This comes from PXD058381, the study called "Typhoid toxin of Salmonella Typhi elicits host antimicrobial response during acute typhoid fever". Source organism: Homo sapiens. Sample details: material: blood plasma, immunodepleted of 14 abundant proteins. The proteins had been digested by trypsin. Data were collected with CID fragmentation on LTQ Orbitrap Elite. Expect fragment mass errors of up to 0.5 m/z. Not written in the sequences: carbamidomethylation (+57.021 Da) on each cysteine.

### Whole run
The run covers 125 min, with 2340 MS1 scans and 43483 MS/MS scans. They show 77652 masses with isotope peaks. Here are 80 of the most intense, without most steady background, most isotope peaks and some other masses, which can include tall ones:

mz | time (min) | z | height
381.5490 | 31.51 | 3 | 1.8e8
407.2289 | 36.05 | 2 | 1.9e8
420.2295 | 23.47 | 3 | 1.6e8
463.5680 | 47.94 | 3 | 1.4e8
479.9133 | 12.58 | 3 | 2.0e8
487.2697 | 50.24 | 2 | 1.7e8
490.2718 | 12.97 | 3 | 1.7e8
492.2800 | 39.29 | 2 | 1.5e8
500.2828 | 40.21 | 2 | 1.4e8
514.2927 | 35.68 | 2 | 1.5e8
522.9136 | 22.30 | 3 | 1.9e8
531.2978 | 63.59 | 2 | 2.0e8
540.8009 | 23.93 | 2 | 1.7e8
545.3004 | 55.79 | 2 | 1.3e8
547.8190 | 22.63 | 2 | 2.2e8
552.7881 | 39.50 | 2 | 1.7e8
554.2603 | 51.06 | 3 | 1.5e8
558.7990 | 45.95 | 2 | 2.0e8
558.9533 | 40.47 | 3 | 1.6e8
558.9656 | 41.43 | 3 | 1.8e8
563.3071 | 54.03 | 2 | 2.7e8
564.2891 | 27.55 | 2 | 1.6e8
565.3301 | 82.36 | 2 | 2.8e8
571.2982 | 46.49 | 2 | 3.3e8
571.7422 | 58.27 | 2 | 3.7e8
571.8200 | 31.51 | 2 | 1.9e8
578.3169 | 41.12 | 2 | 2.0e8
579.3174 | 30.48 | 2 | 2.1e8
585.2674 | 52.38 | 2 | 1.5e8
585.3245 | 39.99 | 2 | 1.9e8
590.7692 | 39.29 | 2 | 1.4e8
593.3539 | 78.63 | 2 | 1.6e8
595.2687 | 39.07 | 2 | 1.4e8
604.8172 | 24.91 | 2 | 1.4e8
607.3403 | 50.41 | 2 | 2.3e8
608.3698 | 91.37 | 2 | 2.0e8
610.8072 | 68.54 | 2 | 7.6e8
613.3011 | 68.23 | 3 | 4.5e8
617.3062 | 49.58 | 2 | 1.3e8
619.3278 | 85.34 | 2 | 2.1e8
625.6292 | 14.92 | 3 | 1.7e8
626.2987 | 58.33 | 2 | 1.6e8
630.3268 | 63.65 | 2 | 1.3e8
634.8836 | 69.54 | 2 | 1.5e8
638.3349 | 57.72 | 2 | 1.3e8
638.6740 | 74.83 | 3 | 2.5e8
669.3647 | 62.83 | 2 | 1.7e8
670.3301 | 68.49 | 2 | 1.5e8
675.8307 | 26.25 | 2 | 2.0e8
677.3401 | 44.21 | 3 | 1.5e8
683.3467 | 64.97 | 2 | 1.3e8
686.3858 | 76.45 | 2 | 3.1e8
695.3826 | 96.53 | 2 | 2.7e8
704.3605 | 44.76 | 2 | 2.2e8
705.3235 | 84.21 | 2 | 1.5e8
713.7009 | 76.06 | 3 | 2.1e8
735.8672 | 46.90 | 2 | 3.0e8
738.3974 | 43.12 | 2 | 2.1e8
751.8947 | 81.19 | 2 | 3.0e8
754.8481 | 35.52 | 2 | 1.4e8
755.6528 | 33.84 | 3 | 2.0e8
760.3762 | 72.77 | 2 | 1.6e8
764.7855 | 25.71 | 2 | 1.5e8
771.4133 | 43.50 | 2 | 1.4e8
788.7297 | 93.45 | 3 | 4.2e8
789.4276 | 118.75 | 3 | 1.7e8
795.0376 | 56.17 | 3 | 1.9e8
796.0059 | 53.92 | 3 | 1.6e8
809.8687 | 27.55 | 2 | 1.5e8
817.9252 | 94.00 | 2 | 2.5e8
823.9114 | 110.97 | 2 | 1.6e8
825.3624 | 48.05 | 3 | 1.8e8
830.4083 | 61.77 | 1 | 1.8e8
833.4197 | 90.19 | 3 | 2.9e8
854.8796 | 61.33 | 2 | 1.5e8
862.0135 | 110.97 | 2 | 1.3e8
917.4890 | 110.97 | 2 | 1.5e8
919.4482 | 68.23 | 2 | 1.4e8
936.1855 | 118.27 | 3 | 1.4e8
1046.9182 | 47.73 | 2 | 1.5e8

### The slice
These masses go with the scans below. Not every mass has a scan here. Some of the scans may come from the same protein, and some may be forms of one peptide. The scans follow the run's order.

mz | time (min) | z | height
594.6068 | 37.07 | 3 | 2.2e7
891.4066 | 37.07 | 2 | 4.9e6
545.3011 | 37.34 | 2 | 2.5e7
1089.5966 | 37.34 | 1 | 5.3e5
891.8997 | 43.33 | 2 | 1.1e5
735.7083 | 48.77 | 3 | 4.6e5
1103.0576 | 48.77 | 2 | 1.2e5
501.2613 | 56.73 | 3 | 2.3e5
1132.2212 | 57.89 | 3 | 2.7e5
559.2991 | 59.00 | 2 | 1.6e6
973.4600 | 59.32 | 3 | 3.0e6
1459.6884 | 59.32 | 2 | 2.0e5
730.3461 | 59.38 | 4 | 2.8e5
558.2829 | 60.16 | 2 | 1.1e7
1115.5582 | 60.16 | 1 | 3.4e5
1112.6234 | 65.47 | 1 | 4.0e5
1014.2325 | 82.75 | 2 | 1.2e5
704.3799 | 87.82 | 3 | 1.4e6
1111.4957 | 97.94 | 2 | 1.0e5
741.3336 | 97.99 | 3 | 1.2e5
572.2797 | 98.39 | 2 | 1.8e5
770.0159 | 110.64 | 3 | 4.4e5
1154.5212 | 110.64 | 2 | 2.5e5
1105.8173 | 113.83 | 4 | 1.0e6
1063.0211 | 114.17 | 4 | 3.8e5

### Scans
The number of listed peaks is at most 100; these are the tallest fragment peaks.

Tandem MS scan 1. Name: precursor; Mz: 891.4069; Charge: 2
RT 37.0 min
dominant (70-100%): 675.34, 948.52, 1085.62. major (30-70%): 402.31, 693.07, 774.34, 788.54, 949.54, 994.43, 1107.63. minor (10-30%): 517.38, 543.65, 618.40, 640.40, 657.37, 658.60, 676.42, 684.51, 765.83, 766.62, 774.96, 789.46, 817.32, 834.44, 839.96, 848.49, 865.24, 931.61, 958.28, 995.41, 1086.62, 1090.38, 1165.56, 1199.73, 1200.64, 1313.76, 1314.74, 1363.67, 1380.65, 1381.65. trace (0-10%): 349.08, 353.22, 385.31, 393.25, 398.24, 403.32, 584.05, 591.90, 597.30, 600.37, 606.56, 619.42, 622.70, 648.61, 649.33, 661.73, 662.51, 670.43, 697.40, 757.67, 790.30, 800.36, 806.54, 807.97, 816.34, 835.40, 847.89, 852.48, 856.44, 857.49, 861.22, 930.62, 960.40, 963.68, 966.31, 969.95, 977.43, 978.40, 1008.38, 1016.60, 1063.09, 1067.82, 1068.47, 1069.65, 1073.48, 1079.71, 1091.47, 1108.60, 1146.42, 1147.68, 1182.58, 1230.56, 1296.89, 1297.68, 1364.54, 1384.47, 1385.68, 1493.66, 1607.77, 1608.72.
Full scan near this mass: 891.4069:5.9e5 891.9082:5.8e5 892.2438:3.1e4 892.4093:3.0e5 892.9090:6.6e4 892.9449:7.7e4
Labelled peaks:
* 675.34 = y6
* 1085.62 = y9
* 948.52 = y8
* 788.54 = y7
* 693.07 = y12++
* 949.54 = y8 isotope
* 402.31 = y3
* 774.34 = y13++
* 994.43 = b8
* 1107.63 = b9
* 1199.73 = y10
* 789.46 = y7 isotope
* 676.42 = y6 isotope
* 834.44 = b7
* 1381.65 = b12 isotope
* 1380.65 = b12
* 1086.62 = y9 isotope
* 1313.76 = y11
* 817.32 = b7-NH3
* 517.38 = y4
* 1363.67 = b12-NH3
* 1200.64 = y10 isotope
* 618.40 = y5
* 1314.74 = y11 isotope
* 657.37 = y6-H2O or y11++
* 995.41 = b8 isotope
* 1108.60 = b9 isotope
* 398.24 = b3
* 1493.66 = b13
* 977.43 = b8-NH3
* 835.40 = b7 isotope
* 697.40 = b6
* 1364.54 = b12-NH3 isotope
* 1182.58 = y10-NH3
* 385.31 = y3-NH3
* 930.62 = y8-H2O
* 816.34 = b7-H2O
* 403.32 = y3 isotope
* 1607.77 = b14
* 806.54 = a7
* 1068.47 = y9-NH3
* 978.40 = b8-NH3 isotope
Best hit: SFYANNHCIGTDLNR [almost certain, 99%]

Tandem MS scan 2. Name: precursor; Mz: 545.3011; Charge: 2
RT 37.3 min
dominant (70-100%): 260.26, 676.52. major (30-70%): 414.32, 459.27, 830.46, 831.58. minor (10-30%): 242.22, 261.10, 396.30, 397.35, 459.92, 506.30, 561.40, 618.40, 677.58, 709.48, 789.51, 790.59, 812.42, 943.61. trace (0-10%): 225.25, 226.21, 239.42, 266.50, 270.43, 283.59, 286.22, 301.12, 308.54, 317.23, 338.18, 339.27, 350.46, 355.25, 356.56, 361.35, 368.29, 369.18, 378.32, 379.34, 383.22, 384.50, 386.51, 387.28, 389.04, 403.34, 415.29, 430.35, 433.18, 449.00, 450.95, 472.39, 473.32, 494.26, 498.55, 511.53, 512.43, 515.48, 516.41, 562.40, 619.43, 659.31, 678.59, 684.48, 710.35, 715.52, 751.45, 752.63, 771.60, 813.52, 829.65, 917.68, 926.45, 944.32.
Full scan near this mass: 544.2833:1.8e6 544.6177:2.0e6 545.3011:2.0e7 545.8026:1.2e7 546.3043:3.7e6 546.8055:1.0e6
Labelled peaks:
* 676.52 = y6
* 260.26 = y2
* 830.46 = b8
* 459.27 = y8++
* 414.32 = b4
* 831.58 = b8 isotope
* 812.42 = b8-H2O
* 789.51 = y7
* 396.30 = b4-H2O
* 677.58 = y6 isotope
* 242.22 = y2-H2O
* 561.40 = b5
* 618.40 = b6
* 943.61 = b9
* 715.52 = b7
* 562.40 = b5 isotope
* 926.45 = b9-NH3
* 619.43 = b6 isotope
* 917.68 = y8
* 771.60 = y7-H2O
* 415.29 = b4 isotope
* 472.39 = y4
Best hit: GDKLFGPDLK [almost certain, 99%]

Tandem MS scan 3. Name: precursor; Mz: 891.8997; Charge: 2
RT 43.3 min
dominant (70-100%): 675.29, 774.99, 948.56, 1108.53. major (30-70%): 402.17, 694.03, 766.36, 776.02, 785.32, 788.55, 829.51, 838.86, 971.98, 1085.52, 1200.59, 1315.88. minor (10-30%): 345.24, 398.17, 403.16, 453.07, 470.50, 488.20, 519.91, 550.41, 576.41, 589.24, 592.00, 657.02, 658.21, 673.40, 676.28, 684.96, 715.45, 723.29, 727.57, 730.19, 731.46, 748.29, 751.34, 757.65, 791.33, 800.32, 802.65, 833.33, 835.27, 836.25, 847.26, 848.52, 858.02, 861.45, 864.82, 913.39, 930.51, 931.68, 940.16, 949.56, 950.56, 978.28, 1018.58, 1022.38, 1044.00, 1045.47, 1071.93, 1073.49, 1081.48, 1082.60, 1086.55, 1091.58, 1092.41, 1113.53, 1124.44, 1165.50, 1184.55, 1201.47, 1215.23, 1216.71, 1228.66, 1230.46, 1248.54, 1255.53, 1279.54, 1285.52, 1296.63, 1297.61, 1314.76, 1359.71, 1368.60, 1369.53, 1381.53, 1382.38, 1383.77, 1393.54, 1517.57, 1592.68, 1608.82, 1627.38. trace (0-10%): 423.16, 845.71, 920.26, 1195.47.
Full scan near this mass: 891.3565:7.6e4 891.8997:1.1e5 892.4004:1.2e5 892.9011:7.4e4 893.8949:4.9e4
Relative to scan 1, this peptide measures about 0.99 Da heavier. Recurring here: scan 1's b3, y3, y6, y7, y8 and y9.
Labelled peaks:
* 774.99 = y13++
* 675.29 = y6
* 948.56 = y8
* 1108.53 = b9
* 402.17 = y3
* 1200.59 = y10
* 1085.52 = y9
* 788.55 = y7
* 978.28 = b8-NH3
* 1248.54 = b11-H2O
* 676.28 = y6 isotope
* 1201.47 = y10 isotope
* 848.52 = y14++
* 1165.50 = b10
* 1297.61 = y11-NH3
* 1086.55 = y9 isotope
* 1381.53 = b12
* 1296.63 = y11-H2O
* 1382.38 = b12 isotope
* 403.16 = y3 isotope
* 398.17 = b3
* 835.27 = b7
* 949.56 = y8 isotope
* 1608.82 = b14
* 1368.60 = y12-NH3
* 1314.76 = y11
* 930.51 = y8-H2O
Best hit: SFYANN[Deamidated]HCIGTDLNR [highly likely, 90%]; or SFYAN[Deamidated]NHCIGTDLNR [less likely, 5%]

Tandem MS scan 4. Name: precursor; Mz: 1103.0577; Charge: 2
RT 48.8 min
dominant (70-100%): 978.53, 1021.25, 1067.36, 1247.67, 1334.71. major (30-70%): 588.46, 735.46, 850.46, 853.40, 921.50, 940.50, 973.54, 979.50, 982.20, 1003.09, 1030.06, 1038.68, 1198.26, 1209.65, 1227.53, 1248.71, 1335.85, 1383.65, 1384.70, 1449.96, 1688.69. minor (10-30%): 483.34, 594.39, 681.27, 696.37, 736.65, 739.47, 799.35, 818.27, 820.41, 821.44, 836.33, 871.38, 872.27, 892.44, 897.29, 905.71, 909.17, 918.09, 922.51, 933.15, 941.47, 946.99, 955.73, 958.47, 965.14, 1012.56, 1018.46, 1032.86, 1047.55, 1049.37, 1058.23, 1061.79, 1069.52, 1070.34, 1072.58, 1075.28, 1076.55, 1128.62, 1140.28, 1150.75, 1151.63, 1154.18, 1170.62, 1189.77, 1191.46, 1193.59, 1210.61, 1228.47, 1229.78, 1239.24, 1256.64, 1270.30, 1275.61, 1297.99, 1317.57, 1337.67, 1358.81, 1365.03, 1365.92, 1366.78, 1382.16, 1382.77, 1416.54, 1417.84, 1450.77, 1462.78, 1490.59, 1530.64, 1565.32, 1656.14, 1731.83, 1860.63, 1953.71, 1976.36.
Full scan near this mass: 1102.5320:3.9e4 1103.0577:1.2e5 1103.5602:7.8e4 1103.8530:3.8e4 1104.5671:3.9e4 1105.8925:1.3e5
Labelled peaks:
* 1247.67 = y11
* 978.53 = y8
* 1334.71 = y12
* 1227.53 = b11
* 735.46 = y6
* 979.50 = y8 isotope
* 853.40 = b7-H2O or y15++
* 1248.71 = y11 isotope
* 850.46 = y7
* 940.50 = b8-H2O
* 1038.68 = y18++
* 982.20 = y17++
* 1335.85 = y12 isotope
* 588.46 = y5
* 1076.55 = y9-NH3
* 871.38 = b7
* 918.09 = y16++
* 1150.75 = y10
* 1228.47 = b11 isotope
* 1337.67 = b12-H2O
* 736.65 = y6 isotope
* 739.47 = b6-NH3
* 958.47 = b8
* 483.34 = b4-NH3
Best hit: ELKEQQDSPGN[Deamidated]KDFLQSLK [almost certain, 99%]

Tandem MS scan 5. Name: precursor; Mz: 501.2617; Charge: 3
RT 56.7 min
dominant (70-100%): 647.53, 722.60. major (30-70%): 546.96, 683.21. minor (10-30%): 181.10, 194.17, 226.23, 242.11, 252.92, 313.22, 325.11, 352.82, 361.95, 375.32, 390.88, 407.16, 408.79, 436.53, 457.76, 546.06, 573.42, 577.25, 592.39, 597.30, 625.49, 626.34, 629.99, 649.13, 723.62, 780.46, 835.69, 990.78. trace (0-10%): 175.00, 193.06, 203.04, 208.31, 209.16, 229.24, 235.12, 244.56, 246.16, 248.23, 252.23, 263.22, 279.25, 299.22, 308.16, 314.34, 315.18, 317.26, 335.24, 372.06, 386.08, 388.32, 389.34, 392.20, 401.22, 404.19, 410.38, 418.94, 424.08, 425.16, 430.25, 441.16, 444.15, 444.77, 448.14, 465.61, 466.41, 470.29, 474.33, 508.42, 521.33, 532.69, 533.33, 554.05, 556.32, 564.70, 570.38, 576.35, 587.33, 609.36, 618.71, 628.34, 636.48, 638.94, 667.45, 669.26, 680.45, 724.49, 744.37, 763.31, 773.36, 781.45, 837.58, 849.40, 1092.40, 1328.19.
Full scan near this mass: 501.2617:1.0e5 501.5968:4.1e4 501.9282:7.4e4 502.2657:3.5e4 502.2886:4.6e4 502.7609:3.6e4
Labelled peaks:
* 647.53 = y12++
* 722.60 = y6
* 546.96 = y9++
* 683.21 = y13++
* 313.22 = y5++
* 780.46 = b8
* 181.10 = a2
* 375.32 = y3
* 723.62 = y6 isotope
* 625.49 = y5
* 361.95 = y6++
* 390.88 = b8++
* 835.69 = y7
* 209.16 = b2
* 667.45 = b7
* 175.00 = y1
* 392.20 = b5-H2O
* 781.45 = b8 isotope
* 410.38 = b5
* 335.24 = b4-H2O
* 248.23 = b3-H2O
* 470.29 = y4-H2O
Best hit: HAGSGPCLPHLLSR [almost certain, 99%]

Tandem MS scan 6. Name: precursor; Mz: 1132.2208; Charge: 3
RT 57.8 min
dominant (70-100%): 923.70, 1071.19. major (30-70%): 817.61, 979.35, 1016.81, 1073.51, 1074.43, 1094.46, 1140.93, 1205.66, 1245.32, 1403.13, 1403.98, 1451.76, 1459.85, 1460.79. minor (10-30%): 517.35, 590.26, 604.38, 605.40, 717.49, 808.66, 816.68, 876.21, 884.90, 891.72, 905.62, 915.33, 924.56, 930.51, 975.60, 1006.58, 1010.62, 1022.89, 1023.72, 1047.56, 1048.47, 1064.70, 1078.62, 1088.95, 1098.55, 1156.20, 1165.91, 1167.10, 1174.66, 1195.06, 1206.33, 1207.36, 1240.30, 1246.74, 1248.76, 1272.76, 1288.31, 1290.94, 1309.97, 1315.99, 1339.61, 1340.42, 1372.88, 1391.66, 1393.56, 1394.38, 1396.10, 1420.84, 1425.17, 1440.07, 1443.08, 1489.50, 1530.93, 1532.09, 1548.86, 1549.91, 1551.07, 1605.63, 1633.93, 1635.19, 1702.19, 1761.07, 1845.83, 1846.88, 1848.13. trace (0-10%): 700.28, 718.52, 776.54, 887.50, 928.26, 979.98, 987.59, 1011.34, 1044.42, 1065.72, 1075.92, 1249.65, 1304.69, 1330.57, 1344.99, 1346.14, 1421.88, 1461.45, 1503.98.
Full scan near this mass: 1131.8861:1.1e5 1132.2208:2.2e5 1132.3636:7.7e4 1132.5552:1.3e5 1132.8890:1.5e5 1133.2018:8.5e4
Labelled peaks:
* 923.70 = y19++
* 1459.85 = y28++
* 1403.13 = y27++
* 817.61 = y17++
* 1245.32 = y25++
* 1094.46 = y31+++
* 1073.51 = y22++
* 1309.97 = y26++
* 1845.83 = y19
* 1548.86 = b13
* 1022.89 = y21++
* 717.49 = y8
* 905.62 = b7
* 590.26 = b5
* 1549.91 = b13 isotope
* 1248.76 = b10
* 1006.58 = b8
* 604.38 = y7
* 1846.88 = y19 isotope
* 1633.93 = y17
* 1420.84 = b12
* 517.35 = y6
* 1047.56 = y11
* 1605.63 = y30++
* 1391.66 = y14
* 776.54 = b6
* 1421.88 = b12 isotope
* 887.50 = y10
* 718.52 = y8 isotope
* 1249.65 = b10 isotope
* 987.59 = y20++
Best hit: IAYKNWETEITAQPDGGKTENCAVLSGAANGK picked at isotope +1 [more likely than not, 65%]; or IAYKNWETEITAQ[Deamidated]PDGGKTENCAVLSGAANGK [less likely, 10%]

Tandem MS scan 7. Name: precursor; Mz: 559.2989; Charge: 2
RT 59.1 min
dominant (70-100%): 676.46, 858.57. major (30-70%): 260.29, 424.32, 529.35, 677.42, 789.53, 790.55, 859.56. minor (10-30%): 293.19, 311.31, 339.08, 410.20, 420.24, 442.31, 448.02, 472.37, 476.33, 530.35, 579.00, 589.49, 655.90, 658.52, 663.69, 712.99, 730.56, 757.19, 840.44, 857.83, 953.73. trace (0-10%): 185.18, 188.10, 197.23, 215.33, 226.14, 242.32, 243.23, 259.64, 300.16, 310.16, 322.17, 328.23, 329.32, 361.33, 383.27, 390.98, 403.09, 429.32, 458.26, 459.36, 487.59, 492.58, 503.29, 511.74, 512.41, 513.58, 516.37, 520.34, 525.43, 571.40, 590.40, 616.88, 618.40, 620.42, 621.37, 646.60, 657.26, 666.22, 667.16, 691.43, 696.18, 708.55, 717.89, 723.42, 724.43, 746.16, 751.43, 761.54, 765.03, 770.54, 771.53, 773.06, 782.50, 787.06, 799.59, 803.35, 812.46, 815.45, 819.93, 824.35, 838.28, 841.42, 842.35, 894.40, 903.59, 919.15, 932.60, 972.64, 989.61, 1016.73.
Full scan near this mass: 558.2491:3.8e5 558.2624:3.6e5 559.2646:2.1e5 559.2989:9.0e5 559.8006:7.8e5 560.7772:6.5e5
Against scan 2, this peptide measures about 28.00 Da heavier. Recurring here: scan 2's y2, y4, y6 and y7. Moved by the same mass: scan 2's b4 to 442.31, b5 to 589.49, b8 to 858.57.
Labelled peaks:
* 676.46 = y6
* 858.57 = b8
* 529.35 = y5
* 677.42 = y6 isotope
* 424.32 = b4-H2O
* 260.29 = y2
* 859.56 = b8 isotope
* 789.53 = y7
* 840.44 = b8-H2O
* 442.31 = b4
* 589.49 = b5
* 530.35 = y5 isotope
* 311.31 = b3-H2O
* 472.37 = y4
* 329.32 = b3
* 242.32 = y2-H2O
* 512.41 = y5-NH3
* 590.40 = b5 isotope
* 571.40 = b5-H2O
* 618.40 = a6
Best hit: [Formyl]-GDKLFGPDLK [highly likely, 85%]

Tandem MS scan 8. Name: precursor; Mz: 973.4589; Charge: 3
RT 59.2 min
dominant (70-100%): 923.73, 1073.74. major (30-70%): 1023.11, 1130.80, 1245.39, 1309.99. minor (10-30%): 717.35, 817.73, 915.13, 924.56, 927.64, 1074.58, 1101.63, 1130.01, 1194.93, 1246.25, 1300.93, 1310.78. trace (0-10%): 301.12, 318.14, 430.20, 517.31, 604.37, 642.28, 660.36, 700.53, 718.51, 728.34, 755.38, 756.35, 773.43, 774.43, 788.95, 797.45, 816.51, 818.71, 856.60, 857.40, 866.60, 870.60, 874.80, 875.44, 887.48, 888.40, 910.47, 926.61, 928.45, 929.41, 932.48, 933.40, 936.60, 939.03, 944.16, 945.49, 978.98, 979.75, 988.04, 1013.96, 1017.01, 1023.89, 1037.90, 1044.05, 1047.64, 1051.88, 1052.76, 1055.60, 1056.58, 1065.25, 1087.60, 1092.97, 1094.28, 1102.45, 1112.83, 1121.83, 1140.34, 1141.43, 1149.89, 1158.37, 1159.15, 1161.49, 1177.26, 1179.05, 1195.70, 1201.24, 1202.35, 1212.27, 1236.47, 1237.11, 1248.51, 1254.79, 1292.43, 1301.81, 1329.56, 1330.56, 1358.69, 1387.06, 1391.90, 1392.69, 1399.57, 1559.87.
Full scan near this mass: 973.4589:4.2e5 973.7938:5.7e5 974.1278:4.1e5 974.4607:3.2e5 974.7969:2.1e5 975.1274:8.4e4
Labelled peaks:
* 923.73 = y19++
* 1073.74 = y22++ or b9
* 1245.39 = y25++
* 1309.99 = y26++
* 1023.11 = y21++
* 817.73 = y17++
* 1130.01 = y23++
* 1300.93 = y26-H2O++ or b25++
* 1194.93 = y24++
* 1101.63 = b20++
* 717.35 = y8
* 927.64 = b8-H2O or b17-H2O++
* 604.37 = y7
* 1047.64 = y11
* 936.60 = b17++
* 660.36 = b5
* 1055.60 = b9-H2O
* 887.48 = y10
* 773.43 = b6
* 430.20 = b3
* 517.31 = y6
* 718.51 = y8 isotope
* 1391.90 = y14
* 816.51 = y9
* 945.49 = b8
Best hit: NWETEITAQPDGGKTENCAVLSGAANGK [almost certain, 99%]

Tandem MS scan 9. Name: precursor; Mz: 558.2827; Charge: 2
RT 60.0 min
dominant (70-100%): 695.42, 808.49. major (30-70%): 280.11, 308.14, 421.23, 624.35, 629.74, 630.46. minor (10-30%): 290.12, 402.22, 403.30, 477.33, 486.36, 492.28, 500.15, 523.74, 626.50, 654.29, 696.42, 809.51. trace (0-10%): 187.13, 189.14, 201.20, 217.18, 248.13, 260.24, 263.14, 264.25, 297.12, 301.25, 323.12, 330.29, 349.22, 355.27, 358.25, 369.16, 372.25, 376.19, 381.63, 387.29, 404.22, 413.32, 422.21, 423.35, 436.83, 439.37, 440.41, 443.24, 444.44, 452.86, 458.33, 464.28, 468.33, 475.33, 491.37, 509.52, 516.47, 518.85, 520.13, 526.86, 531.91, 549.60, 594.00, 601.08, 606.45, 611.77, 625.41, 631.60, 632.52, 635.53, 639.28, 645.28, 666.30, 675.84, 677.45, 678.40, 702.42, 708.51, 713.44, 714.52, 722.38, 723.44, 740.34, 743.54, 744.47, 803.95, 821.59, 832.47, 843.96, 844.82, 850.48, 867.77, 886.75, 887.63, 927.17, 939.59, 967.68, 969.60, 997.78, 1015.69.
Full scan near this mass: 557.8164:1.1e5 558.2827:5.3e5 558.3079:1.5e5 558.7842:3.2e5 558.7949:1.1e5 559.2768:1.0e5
Labelled peaks:
* 808.49 = y7
* 695.42 = y6
* 624.35 = y5
* 421.23 = b3
* 280.11 = a2
* 308.14 = b2
* 809.51 = y7 isotope
* 696.42 = y6 isotope
* 477.33 = y4
* 290.12 = b2-H2O
* 492.28 = b4
* 403.30 = b3-H2O
* 639.28 = b5
* 625.41 = y5 isotope
* 850.48 = b7-H2O
* 722.38 = b6-H2O
* 678.40 = y6-NH3
* 740.34 = b6
* 358.25 = y3-H2O
* 677.45 = y6-H2O
* 376.19 = y3
* 248.13 = y2
* 606.45 = y5-H2O
* 422.21 = b3 isotope
* 723.44 = b6-H2O isotope
Best hit: CFLAFTQTK [almost certain, 99%]

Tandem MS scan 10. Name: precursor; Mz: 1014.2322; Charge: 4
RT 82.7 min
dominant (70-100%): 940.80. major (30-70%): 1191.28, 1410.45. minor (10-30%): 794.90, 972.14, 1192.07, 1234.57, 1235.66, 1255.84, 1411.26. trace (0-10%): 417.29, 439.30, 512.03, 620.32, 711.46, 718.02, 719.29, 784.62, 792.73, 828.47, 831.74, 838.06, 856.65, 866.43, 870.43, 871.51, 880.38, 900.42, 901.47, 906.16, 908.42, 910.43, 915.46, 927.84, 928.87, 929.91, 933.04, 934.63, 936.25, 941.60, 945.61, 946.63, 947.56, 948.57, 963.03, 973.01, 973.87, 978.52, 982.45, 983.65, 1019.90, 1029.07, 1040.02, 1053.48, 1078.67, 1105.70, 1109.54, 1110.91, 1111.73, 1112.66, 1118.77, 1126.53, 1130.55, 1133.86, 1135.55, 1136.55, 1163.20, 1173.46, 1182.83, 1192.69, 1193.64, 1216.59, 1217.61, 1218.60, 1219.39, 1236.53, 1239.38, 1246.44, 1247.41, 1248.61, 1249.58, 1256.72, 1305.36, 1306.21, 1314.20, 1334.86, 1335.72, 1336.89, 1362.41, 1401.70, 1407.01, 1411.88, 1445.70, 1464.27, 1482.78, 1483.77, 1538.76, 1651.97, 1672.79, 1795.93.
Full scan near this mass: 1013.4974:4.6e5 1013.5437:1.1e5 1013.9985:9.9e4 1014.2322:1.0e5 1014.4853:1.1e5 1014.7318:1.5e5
Labelled peaks:
* 940.80 = y24+++ or b17-H2O++
* 1410.45 = y24++
* 1234.57 = b11
* 794.90 = y20+++
* 1255.84 = y21++
* 1235.66 = b11 isotope
* 1305.36 = y22++
* 1216.59 = b11-H2O
* 1029.07 = y17++
* 1135.55 = b10
* 1672.79 = b15
* 910.43 = y7-H2O
* 1136.55 = b10 isotope
* 1078.67 = y18++
Best hit: YASICQQNGLVPIVEPEVIPDGDHDLEHCQ[Deamidated]YVTEK [less likely, 30%]; or YASICQQNGLVPIVEPEVIPDGDHDLEHCQYVTEK picked at isotope +1 [less likely, 30%]

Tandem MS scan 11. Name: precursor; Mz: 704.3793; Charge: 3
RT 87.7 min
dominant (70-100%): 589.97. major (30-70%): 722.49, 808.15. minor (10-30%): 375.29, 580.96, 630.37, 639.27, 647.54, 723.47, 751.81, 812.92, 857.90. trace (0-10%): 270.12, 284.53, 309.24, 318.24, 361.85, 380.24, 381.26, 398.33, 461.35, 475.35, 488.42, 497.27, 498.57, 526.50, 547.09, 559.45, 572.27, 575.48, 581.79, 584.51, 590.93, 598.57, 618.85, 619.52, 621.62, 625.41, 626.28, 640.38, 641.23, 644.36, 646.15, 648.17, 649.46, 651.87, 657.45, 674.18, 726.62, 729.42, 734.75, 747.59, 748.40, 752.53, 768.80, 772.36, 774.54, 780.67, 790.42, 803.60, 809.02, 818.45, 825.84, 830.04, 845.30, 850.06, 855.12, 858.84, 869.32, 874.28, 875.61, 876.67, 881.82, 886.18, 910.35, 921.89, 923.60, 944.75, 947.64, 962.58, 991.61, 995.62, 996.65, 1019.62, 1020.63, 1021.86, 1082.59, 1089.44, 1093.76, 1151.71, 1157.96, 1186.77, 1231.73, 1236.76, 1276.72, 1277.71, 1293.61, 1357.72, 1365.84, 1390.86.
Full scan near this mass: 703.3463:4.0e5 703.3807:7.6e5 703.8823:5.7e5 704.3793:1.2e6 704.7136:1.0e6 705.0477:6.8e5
Compared with scan 5, the neutral mass is about 609.35 Da heavier. Shared peaks include that scan's y3, y5, y6, y9++ and y12++. Shifted by that mass: that scan's b2 to 818.45 (b7 here), b5 to 1019.62 (b10 here).
Labelled peaks:
* 722.49 = y6
* 808.15 = y15++
* 647.54 = y12++
* 723.47 = y6 isotope
* 751.81 = y14++
* 639.27 = b12++
* 857.90 = y16++
* 375.29 = y3
* 547.09 = y9++
* 818.45 = b7
* 497.27 = b4
* 625.41 = y5
* 270.12 = b2
* 962.58 = b9
* 488.42 = y4
* 618.85 = y11++
* 575.48 = y10++
* 398.33 = b3
* 381.26 = b3-NH3
* 875.61 = b8
* 729.42 = b6-H2O
* 995.62 = y8
* 380.24 = b3-H2O
* 1236.76 = y11
* 1019.62 = b10
Best hit: [Formyl]-LQQVLHAGSGPCLPHLLSR [highly likely, 85%]

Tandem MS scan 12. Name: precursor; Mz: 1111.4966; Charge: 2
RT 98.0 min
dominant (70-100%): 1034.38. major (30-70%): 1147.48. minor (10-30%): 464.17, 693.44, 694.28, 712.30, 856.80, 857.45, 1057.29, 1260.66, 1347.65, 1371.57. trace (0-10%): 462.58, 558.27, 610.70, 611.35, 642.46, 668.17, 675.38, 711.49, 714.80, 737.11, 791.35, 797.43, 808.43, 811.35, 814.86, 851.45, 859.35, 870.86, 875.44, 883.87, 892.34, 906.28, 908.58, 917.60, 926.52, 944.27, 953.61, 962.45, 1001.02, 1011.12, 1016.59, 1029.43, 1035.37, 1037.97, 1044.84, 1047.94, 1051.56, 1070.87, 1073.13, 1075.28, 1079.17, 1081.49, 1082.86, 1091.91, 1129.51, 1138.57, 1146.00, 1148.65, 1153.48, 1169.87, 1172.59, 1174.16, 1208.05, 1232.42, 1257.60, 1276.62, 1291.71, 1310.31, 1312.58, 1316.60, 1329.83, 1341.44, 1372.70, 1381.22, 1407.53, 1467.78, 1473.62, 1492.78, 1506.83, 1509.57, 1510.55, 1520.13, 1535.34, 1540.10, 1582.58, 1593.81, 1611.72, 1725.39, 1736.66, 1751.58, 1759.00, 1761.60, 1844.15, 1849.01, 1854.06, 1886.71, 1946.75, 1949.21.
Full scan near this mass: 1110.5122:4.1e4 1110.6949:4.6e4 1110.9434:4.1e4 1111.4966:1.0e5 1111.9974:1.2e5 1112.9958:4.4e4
Labelled peaks:
* 1034.38 = y8
* 1147.48 = y9
* 857.45 = b6-H2O
* 1347.65 = y11
* 712.30 = b5
* 1260.66 = y10
* 1057.29 = b8-H2O
* 464.17 = b3
* 693.44 = y5
* 1035.37 = y8 isotope
* 1329.83 = y11-H2O
* 1593.81 = y13-H2O
* 1946.75 = b15
* 1611.72 = y13
* 962.45 = b7
* 675.38 = y5-H2O
* 611.35 = b4
* 808.43 = y6
* 944.27 = b7-H2O
* 1148.65 = y9 isotope
* 791.35 = y6-NH3
* 875.44 = b6
* 1129.51 = y9-H2O
* 1492.78 = y12-H2O
Best hit: [Formyl]-CQFFTYSLLPEDCKEEK [highly likely, 90%]

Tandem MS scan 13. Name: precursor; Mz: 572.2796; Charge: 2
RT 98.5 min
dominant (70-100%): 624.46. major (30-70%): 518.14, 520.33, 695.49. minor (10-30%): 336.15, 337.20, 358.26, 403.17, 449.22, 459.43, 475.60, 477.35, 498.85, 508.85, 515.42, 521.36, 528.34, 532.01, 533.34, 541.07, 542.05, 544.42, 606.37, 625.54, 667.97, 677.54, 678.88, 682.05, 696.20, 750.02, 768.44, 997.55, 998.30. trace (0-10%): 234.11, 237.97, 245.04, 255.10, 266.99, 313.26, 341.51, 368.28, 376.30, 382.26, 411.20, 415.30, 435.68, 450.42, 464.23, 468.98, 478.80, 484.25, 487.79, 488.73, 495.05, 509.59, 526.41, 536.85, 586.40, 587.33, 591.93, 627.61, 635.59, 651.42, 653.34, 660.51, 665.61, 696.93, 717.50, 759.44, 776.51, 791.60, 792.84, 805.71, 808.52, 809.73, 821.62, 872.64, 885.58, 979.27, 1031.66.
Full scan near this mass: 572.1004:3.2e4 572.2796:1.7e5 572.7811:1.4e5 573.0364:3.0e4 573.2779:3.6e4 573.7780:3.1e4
Against scan 9, this peptide measures about 27.99 Da heavier. Recurring here: scan 9's y3, y4, y5, y6 and y7. Moved by the same mass: scan 9's b2 to 336.15, b3 to 449.22, b4 to 520.33, b6 to 768.44.
Labelled peaks:
* 624.46 = y5
* 520.33 = b4
* 695.49 = y6
* 477.35 = y4
* 606.37 = y5-H2O
* 768.44 = b6
* 449.22 = b3
* 625.54 = y5 isotope
* 336.15 = b2
* 358.26 = y3-H2O
* 997.55 = b8
* 808.52 = y7
* 791.60 = y7-NH3
* 376.30 = y3
Best hit: [Formyl]-CFLAFTQTK [highly likely, 90%]

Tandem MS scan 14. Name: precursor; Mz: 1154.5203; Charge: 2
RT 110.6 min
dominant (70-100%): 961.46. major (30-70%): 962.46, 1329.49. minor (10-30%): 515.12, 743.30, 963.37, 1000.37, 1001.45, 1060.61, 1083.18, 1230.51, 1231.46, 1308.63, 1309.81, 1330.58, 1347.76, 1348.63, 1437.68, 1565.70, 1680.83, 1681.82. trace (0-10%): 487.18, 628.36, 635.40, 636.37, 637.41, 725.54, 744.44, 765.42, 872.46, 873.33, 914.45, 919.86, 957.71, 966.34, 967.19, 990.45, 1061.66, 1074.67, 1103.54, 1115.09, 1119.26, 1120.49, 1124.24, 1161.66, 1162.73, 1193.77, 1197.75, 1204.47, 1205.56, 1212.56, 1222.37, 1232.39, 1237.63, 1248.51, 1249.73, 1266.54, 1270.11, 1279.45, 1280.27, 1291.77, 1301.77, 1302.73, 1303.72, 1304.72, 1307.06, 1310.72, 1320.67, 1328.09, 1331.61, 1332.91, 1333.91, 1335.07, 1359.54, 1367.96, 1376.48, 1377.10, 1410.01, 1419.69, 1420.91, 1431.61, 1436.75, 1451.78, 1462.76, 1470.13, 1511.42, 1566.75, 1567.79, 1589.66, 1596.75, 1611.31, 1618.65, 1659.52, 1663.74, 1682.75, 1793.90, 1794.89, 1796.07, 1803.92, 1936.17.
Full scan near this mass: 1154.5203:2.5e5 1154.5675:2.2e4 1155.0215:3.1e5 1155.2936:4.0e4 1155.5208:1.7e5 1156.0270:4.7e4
Labelled peaks:
* 961.46 = y8
* 962.46 = y8 isotope
* 1329.49 = b11-H2O
* 1308.63 = y11
* 1347.76 = b11
* 1000.37 = b8
* 743.30 = b6
* 1348.63 = b11 isotope
* 1060.61 = y9
* 1680.83 = y14
* 1681.82 = y14 isotope
* 1230.51 = b10-H2O
* 1083.18 = y18++
* 1231.46 = b10-H2O isotope
* 515.12 = b4
* 1001.45 = b8 isotope
* 1309.81 = y11 isotope
* 1565.70 = y13
* 1161.66 = y10
* 765.42 = y6
* 1436.75 = y12
* 966.34 = y16++
* 636.37 = y5
* 1794.89 = y15 isotope
* 872.46 = b7
* 628.36 = b5
* 1793.90 = y15
* 1566.75 = y13 isotope
* 744.44 = b6 isotope
* 1248.51 = b10
* 1061.66 = y9 isotope
* 1419.69 = y12-NH3
* 637.41 = y5 isotope
* 1162.73 = y10 isotope
* 1663.74 = y14-NH3
* 1803.92 = b15
Best hit: [Formyl]-DSFHLDEQFTVPVEMMQAR [highly likely, 85%]

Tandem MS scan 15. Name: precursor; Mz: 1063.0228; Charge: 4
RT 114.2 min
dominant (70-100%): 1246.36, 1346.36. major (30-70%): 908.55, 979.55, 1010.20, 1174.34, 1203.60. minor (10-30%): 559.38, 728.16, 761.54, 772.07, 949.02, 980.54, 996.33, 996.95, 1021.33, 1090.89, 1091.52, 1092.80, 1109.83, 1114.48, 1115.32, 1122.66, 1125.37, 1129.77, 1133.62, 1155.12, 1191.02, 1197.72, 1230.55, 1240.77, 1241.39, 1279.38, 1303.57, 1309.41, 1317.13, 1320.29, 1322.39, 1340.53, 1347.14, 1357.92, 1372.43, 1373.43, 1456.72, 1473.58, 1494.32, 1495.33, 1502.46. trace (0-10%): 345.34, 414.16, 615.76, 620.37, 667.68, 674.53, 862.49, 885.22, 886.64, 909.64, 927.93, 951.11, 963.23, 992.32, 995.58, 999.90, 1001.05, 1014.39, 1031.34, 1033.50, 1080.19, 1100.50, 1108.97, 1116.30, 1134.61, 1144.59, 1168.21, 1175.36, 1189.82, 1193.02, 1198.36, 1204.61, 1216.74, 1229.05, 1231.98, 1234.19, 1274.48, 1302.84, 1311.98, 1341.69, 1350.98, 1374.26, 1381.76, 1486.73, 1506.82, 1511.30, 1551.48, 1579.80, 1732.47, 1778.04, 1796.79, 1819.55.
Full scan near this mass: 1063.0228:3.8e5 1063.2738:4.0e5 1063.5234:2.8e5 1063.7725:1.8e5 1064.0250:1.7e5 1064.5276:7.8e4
Labelled peaks:
* 1246.36 = y33+++
* 1346.36 = y36+++
* 1174.34 = y31+++
* 979.55 = y9
* 908.55 = y8
* 996.95 = y26+++
* 1114.48 = b30+++
* 1494.32 = y26++
* 1230.55 = y21++
* 1279.38 = y34+++
* 980.54 = y9 isotope
* 1092.80 = y10
* 1357.92 = y12
* 559.38 = y5
* 761.54 = y7
* 1090.89 = b29+++
* 1133.62 = b11
* 1125.37 = b21++
* 1134.61 = b11 isotope
* 345.34 = y3
* 909.64 = y8 isotope
* 674.53 = y6
* 1486.73 = y13-H2O
Best hit: VLSNVESGFSLKPCALSEIGCHMNIFQHLAFSDVDVAR picked at isotope +1 [less likely, 30%]; or VLSNVESGFSLKPCALSEIGCHMN[Deamidated]IFQHLAFSDVDVAR [less likely, 25%]; or VLSN[Deamidated]VESGFSLKPCALSEIGCHMNIFQHLAFSDVDVAR [less likely, 10%]; or VLSNVESGFSLKPCALSEIGCHMNIFQ[Deamidated]HLAFSDVDVAR [less likely, 10%]

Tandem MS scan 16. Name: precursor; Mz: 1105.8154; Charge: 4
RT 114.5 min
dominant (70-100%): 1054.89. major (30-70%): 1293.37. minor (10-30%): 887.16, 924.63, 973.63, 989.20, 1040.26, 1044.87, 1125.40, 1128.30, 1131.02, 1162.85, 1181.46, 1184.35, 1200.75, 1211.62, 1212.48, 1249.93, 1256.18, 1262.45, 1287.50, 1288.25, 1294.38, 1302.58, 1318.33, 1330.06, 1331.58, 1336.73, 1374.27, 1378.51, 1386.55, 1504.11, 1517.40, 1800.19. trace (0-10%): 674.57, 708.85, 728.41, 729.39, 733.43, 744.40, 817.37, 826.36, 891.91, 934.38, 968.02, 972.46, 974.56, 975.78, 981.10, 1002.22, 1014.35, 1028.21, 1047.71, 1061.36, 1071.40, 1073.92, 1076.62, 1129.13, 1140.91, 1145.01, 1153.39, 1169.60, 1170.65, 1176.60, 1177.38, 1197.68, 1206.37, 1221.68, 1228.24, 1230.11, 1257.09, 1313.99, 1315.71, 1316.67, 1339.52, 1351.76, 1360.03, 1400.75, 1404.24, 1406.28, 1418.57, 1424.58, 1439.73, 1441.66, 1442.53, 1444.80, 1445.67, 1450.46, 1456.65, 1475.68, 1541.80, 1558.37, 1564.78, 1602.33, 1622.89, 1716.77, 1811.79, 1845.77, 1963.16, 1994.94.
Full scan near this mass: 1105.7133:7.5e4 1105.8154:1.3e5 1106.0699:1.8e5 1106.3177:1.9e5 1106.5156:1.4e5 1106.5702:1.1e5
Labelled peaks:
* 1293.37 = y34+++
* 1330.06 = y24++ or y35-H2O+++
* 1331.58 = b24++
* 1125.40 = y30+++
* 1249.93 = b34+++
* 1181.46 = b21++
* 973.63 = y8
* 1406.28 = y37+++
* 1047.71 = b9
* 1176.60 = b10
* 974.56 = y8 isotope
* 1316.67 = y11
* 1424.58 = b26++
* 1445.67 = y12
* 934.38 = b8
* 1228.24 = y22++
* 1622.89 = y29++
Best hit: GFPIKEDFLEQSEQLFGAKPVSLTGKQEDDLAN[Deamidated]INQWVK [less likely, 30%]; or GFPIKEDFLEQ[Deamidated]SEQLFGAKPVSLTGKQEDDLANINQWVK [less likely, 20%]; or GFPIKEDFLEQSEQLFGAKPVSLTGKQ[Deamidated]EDDLANINQWVK [less likely, 10%]; or GFPIKEDFLEQSEQLFGAKPVSLTGKQEDDLANIN[Deamidated]QWVK [less likely, 10%]

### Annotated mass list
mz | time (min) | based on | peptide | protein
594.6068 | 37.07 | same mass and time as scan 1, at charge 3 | SFYANNHCIGTDLNR | CPB2
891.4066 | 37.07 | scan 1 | SFYANNHCIGTDLNR | CPB2
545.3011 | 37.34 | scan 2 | GDKLFGPDLK | SERPINF2
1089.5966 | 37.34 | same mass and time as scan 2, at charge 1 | GDKLFGPDLK | SERPINF2
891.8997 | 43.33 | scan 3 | SFYANN[Deamidated]HCIGTDLNR (site uncertain) | CPB2
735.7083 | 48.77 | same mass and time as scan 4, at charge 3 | ELKEQQDSPGN[Deamidated]KDFLQSLK | SERPINF2
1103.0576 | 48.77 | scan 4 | ELKEQQDSPGN[Deamidated]KDFLQSLK | SERPINF2
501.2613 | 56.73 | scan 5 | HAGSGPCLPHLLSR | SERPINF2
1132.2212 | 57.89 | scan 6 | IAYKNWETEITAQPDGGKTENCAVLSGAANGK picked at isotope +1 (uncertain) | CLEC3B, if the peptide is right
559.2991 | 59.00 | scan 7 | [Formyl]-GDKLFGPDLK | SERPINF2
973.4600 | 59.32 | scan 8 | NWETEITAQPDGGKTENCAVLSGAANGK | CLEC3B
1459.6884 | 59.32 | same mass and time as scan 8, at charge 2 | NWETEITAQPDGGKTENCAVLSGAANGK | CLEC3B
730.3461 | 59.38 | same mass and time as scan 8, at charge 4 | NWETEITAQPDGGKTENCAVLSGAANGK | CLEC3B
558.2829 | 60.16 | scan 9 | CFLAFTQTK | CLEC3B
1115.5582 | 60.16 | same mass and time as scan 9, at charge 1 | CFLAFTQTK | CLEC3B
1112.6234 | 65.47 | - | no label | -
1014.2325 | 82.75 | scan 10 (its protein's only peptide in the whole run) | YASICQQNGLVPIVEPEVIPDGDHDLEHCQ[Deamidated]YVTEK (only a guess) | ALDOB, if the peptide is right (rests on one peptide)
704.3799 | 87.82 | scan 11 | [Formyl]-LQQVLHAGSGPCLPHLLSR | SERPINF2
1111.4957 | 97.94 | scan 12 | [Formyl]-CQFFTYSLLPEDCKEEK | KLKB1
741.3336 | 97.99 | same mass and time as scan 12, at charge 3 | [Formyl]-CQFFTYSLLPEDCKEEK | KLKB1
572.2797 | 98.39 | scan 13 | [Formyl]-CFLAFTQTK | CLEC3B
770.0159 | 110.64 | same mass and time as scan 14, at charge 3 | [Formyl]-DSFHLDEQFTVPVEMMQAR | SERPINF2
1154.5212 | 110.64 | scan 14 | [Formyl]-DSFHLDEQFTVPVEMMQAR | SERPINF2
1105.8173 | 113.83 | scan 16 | GFPIKEDFLEQSEQLFGAKPVSLTGKQEDDLAN[Deamidated]INQWVK (only a guess) | SERPINF2, if the peptide is right
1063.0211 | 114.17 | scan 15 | VLSNVESGFSLKPCALSEIGCHMNIFQHLAFSDVDVAR picked at isotope +1 (only a guess) | KLKB1, if the peptide is right

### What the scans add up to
- Scans 2, 4, 5, 7, 11 and 14: 5 peptides of Alpha-2-antiplasmin (SERPINF2, P08697). These scans cover residues 132-150, 253-271, 443-461 and 466-475 of its 491 residues. Scan 16 may belong here too.
- Scans 8, 9 and 13: 2 peptides of Tetranectin (CLEC3B, P05452). These scans cover residues 81-89 and 156-183 of its 202 residues. Scan 6 may belong here too.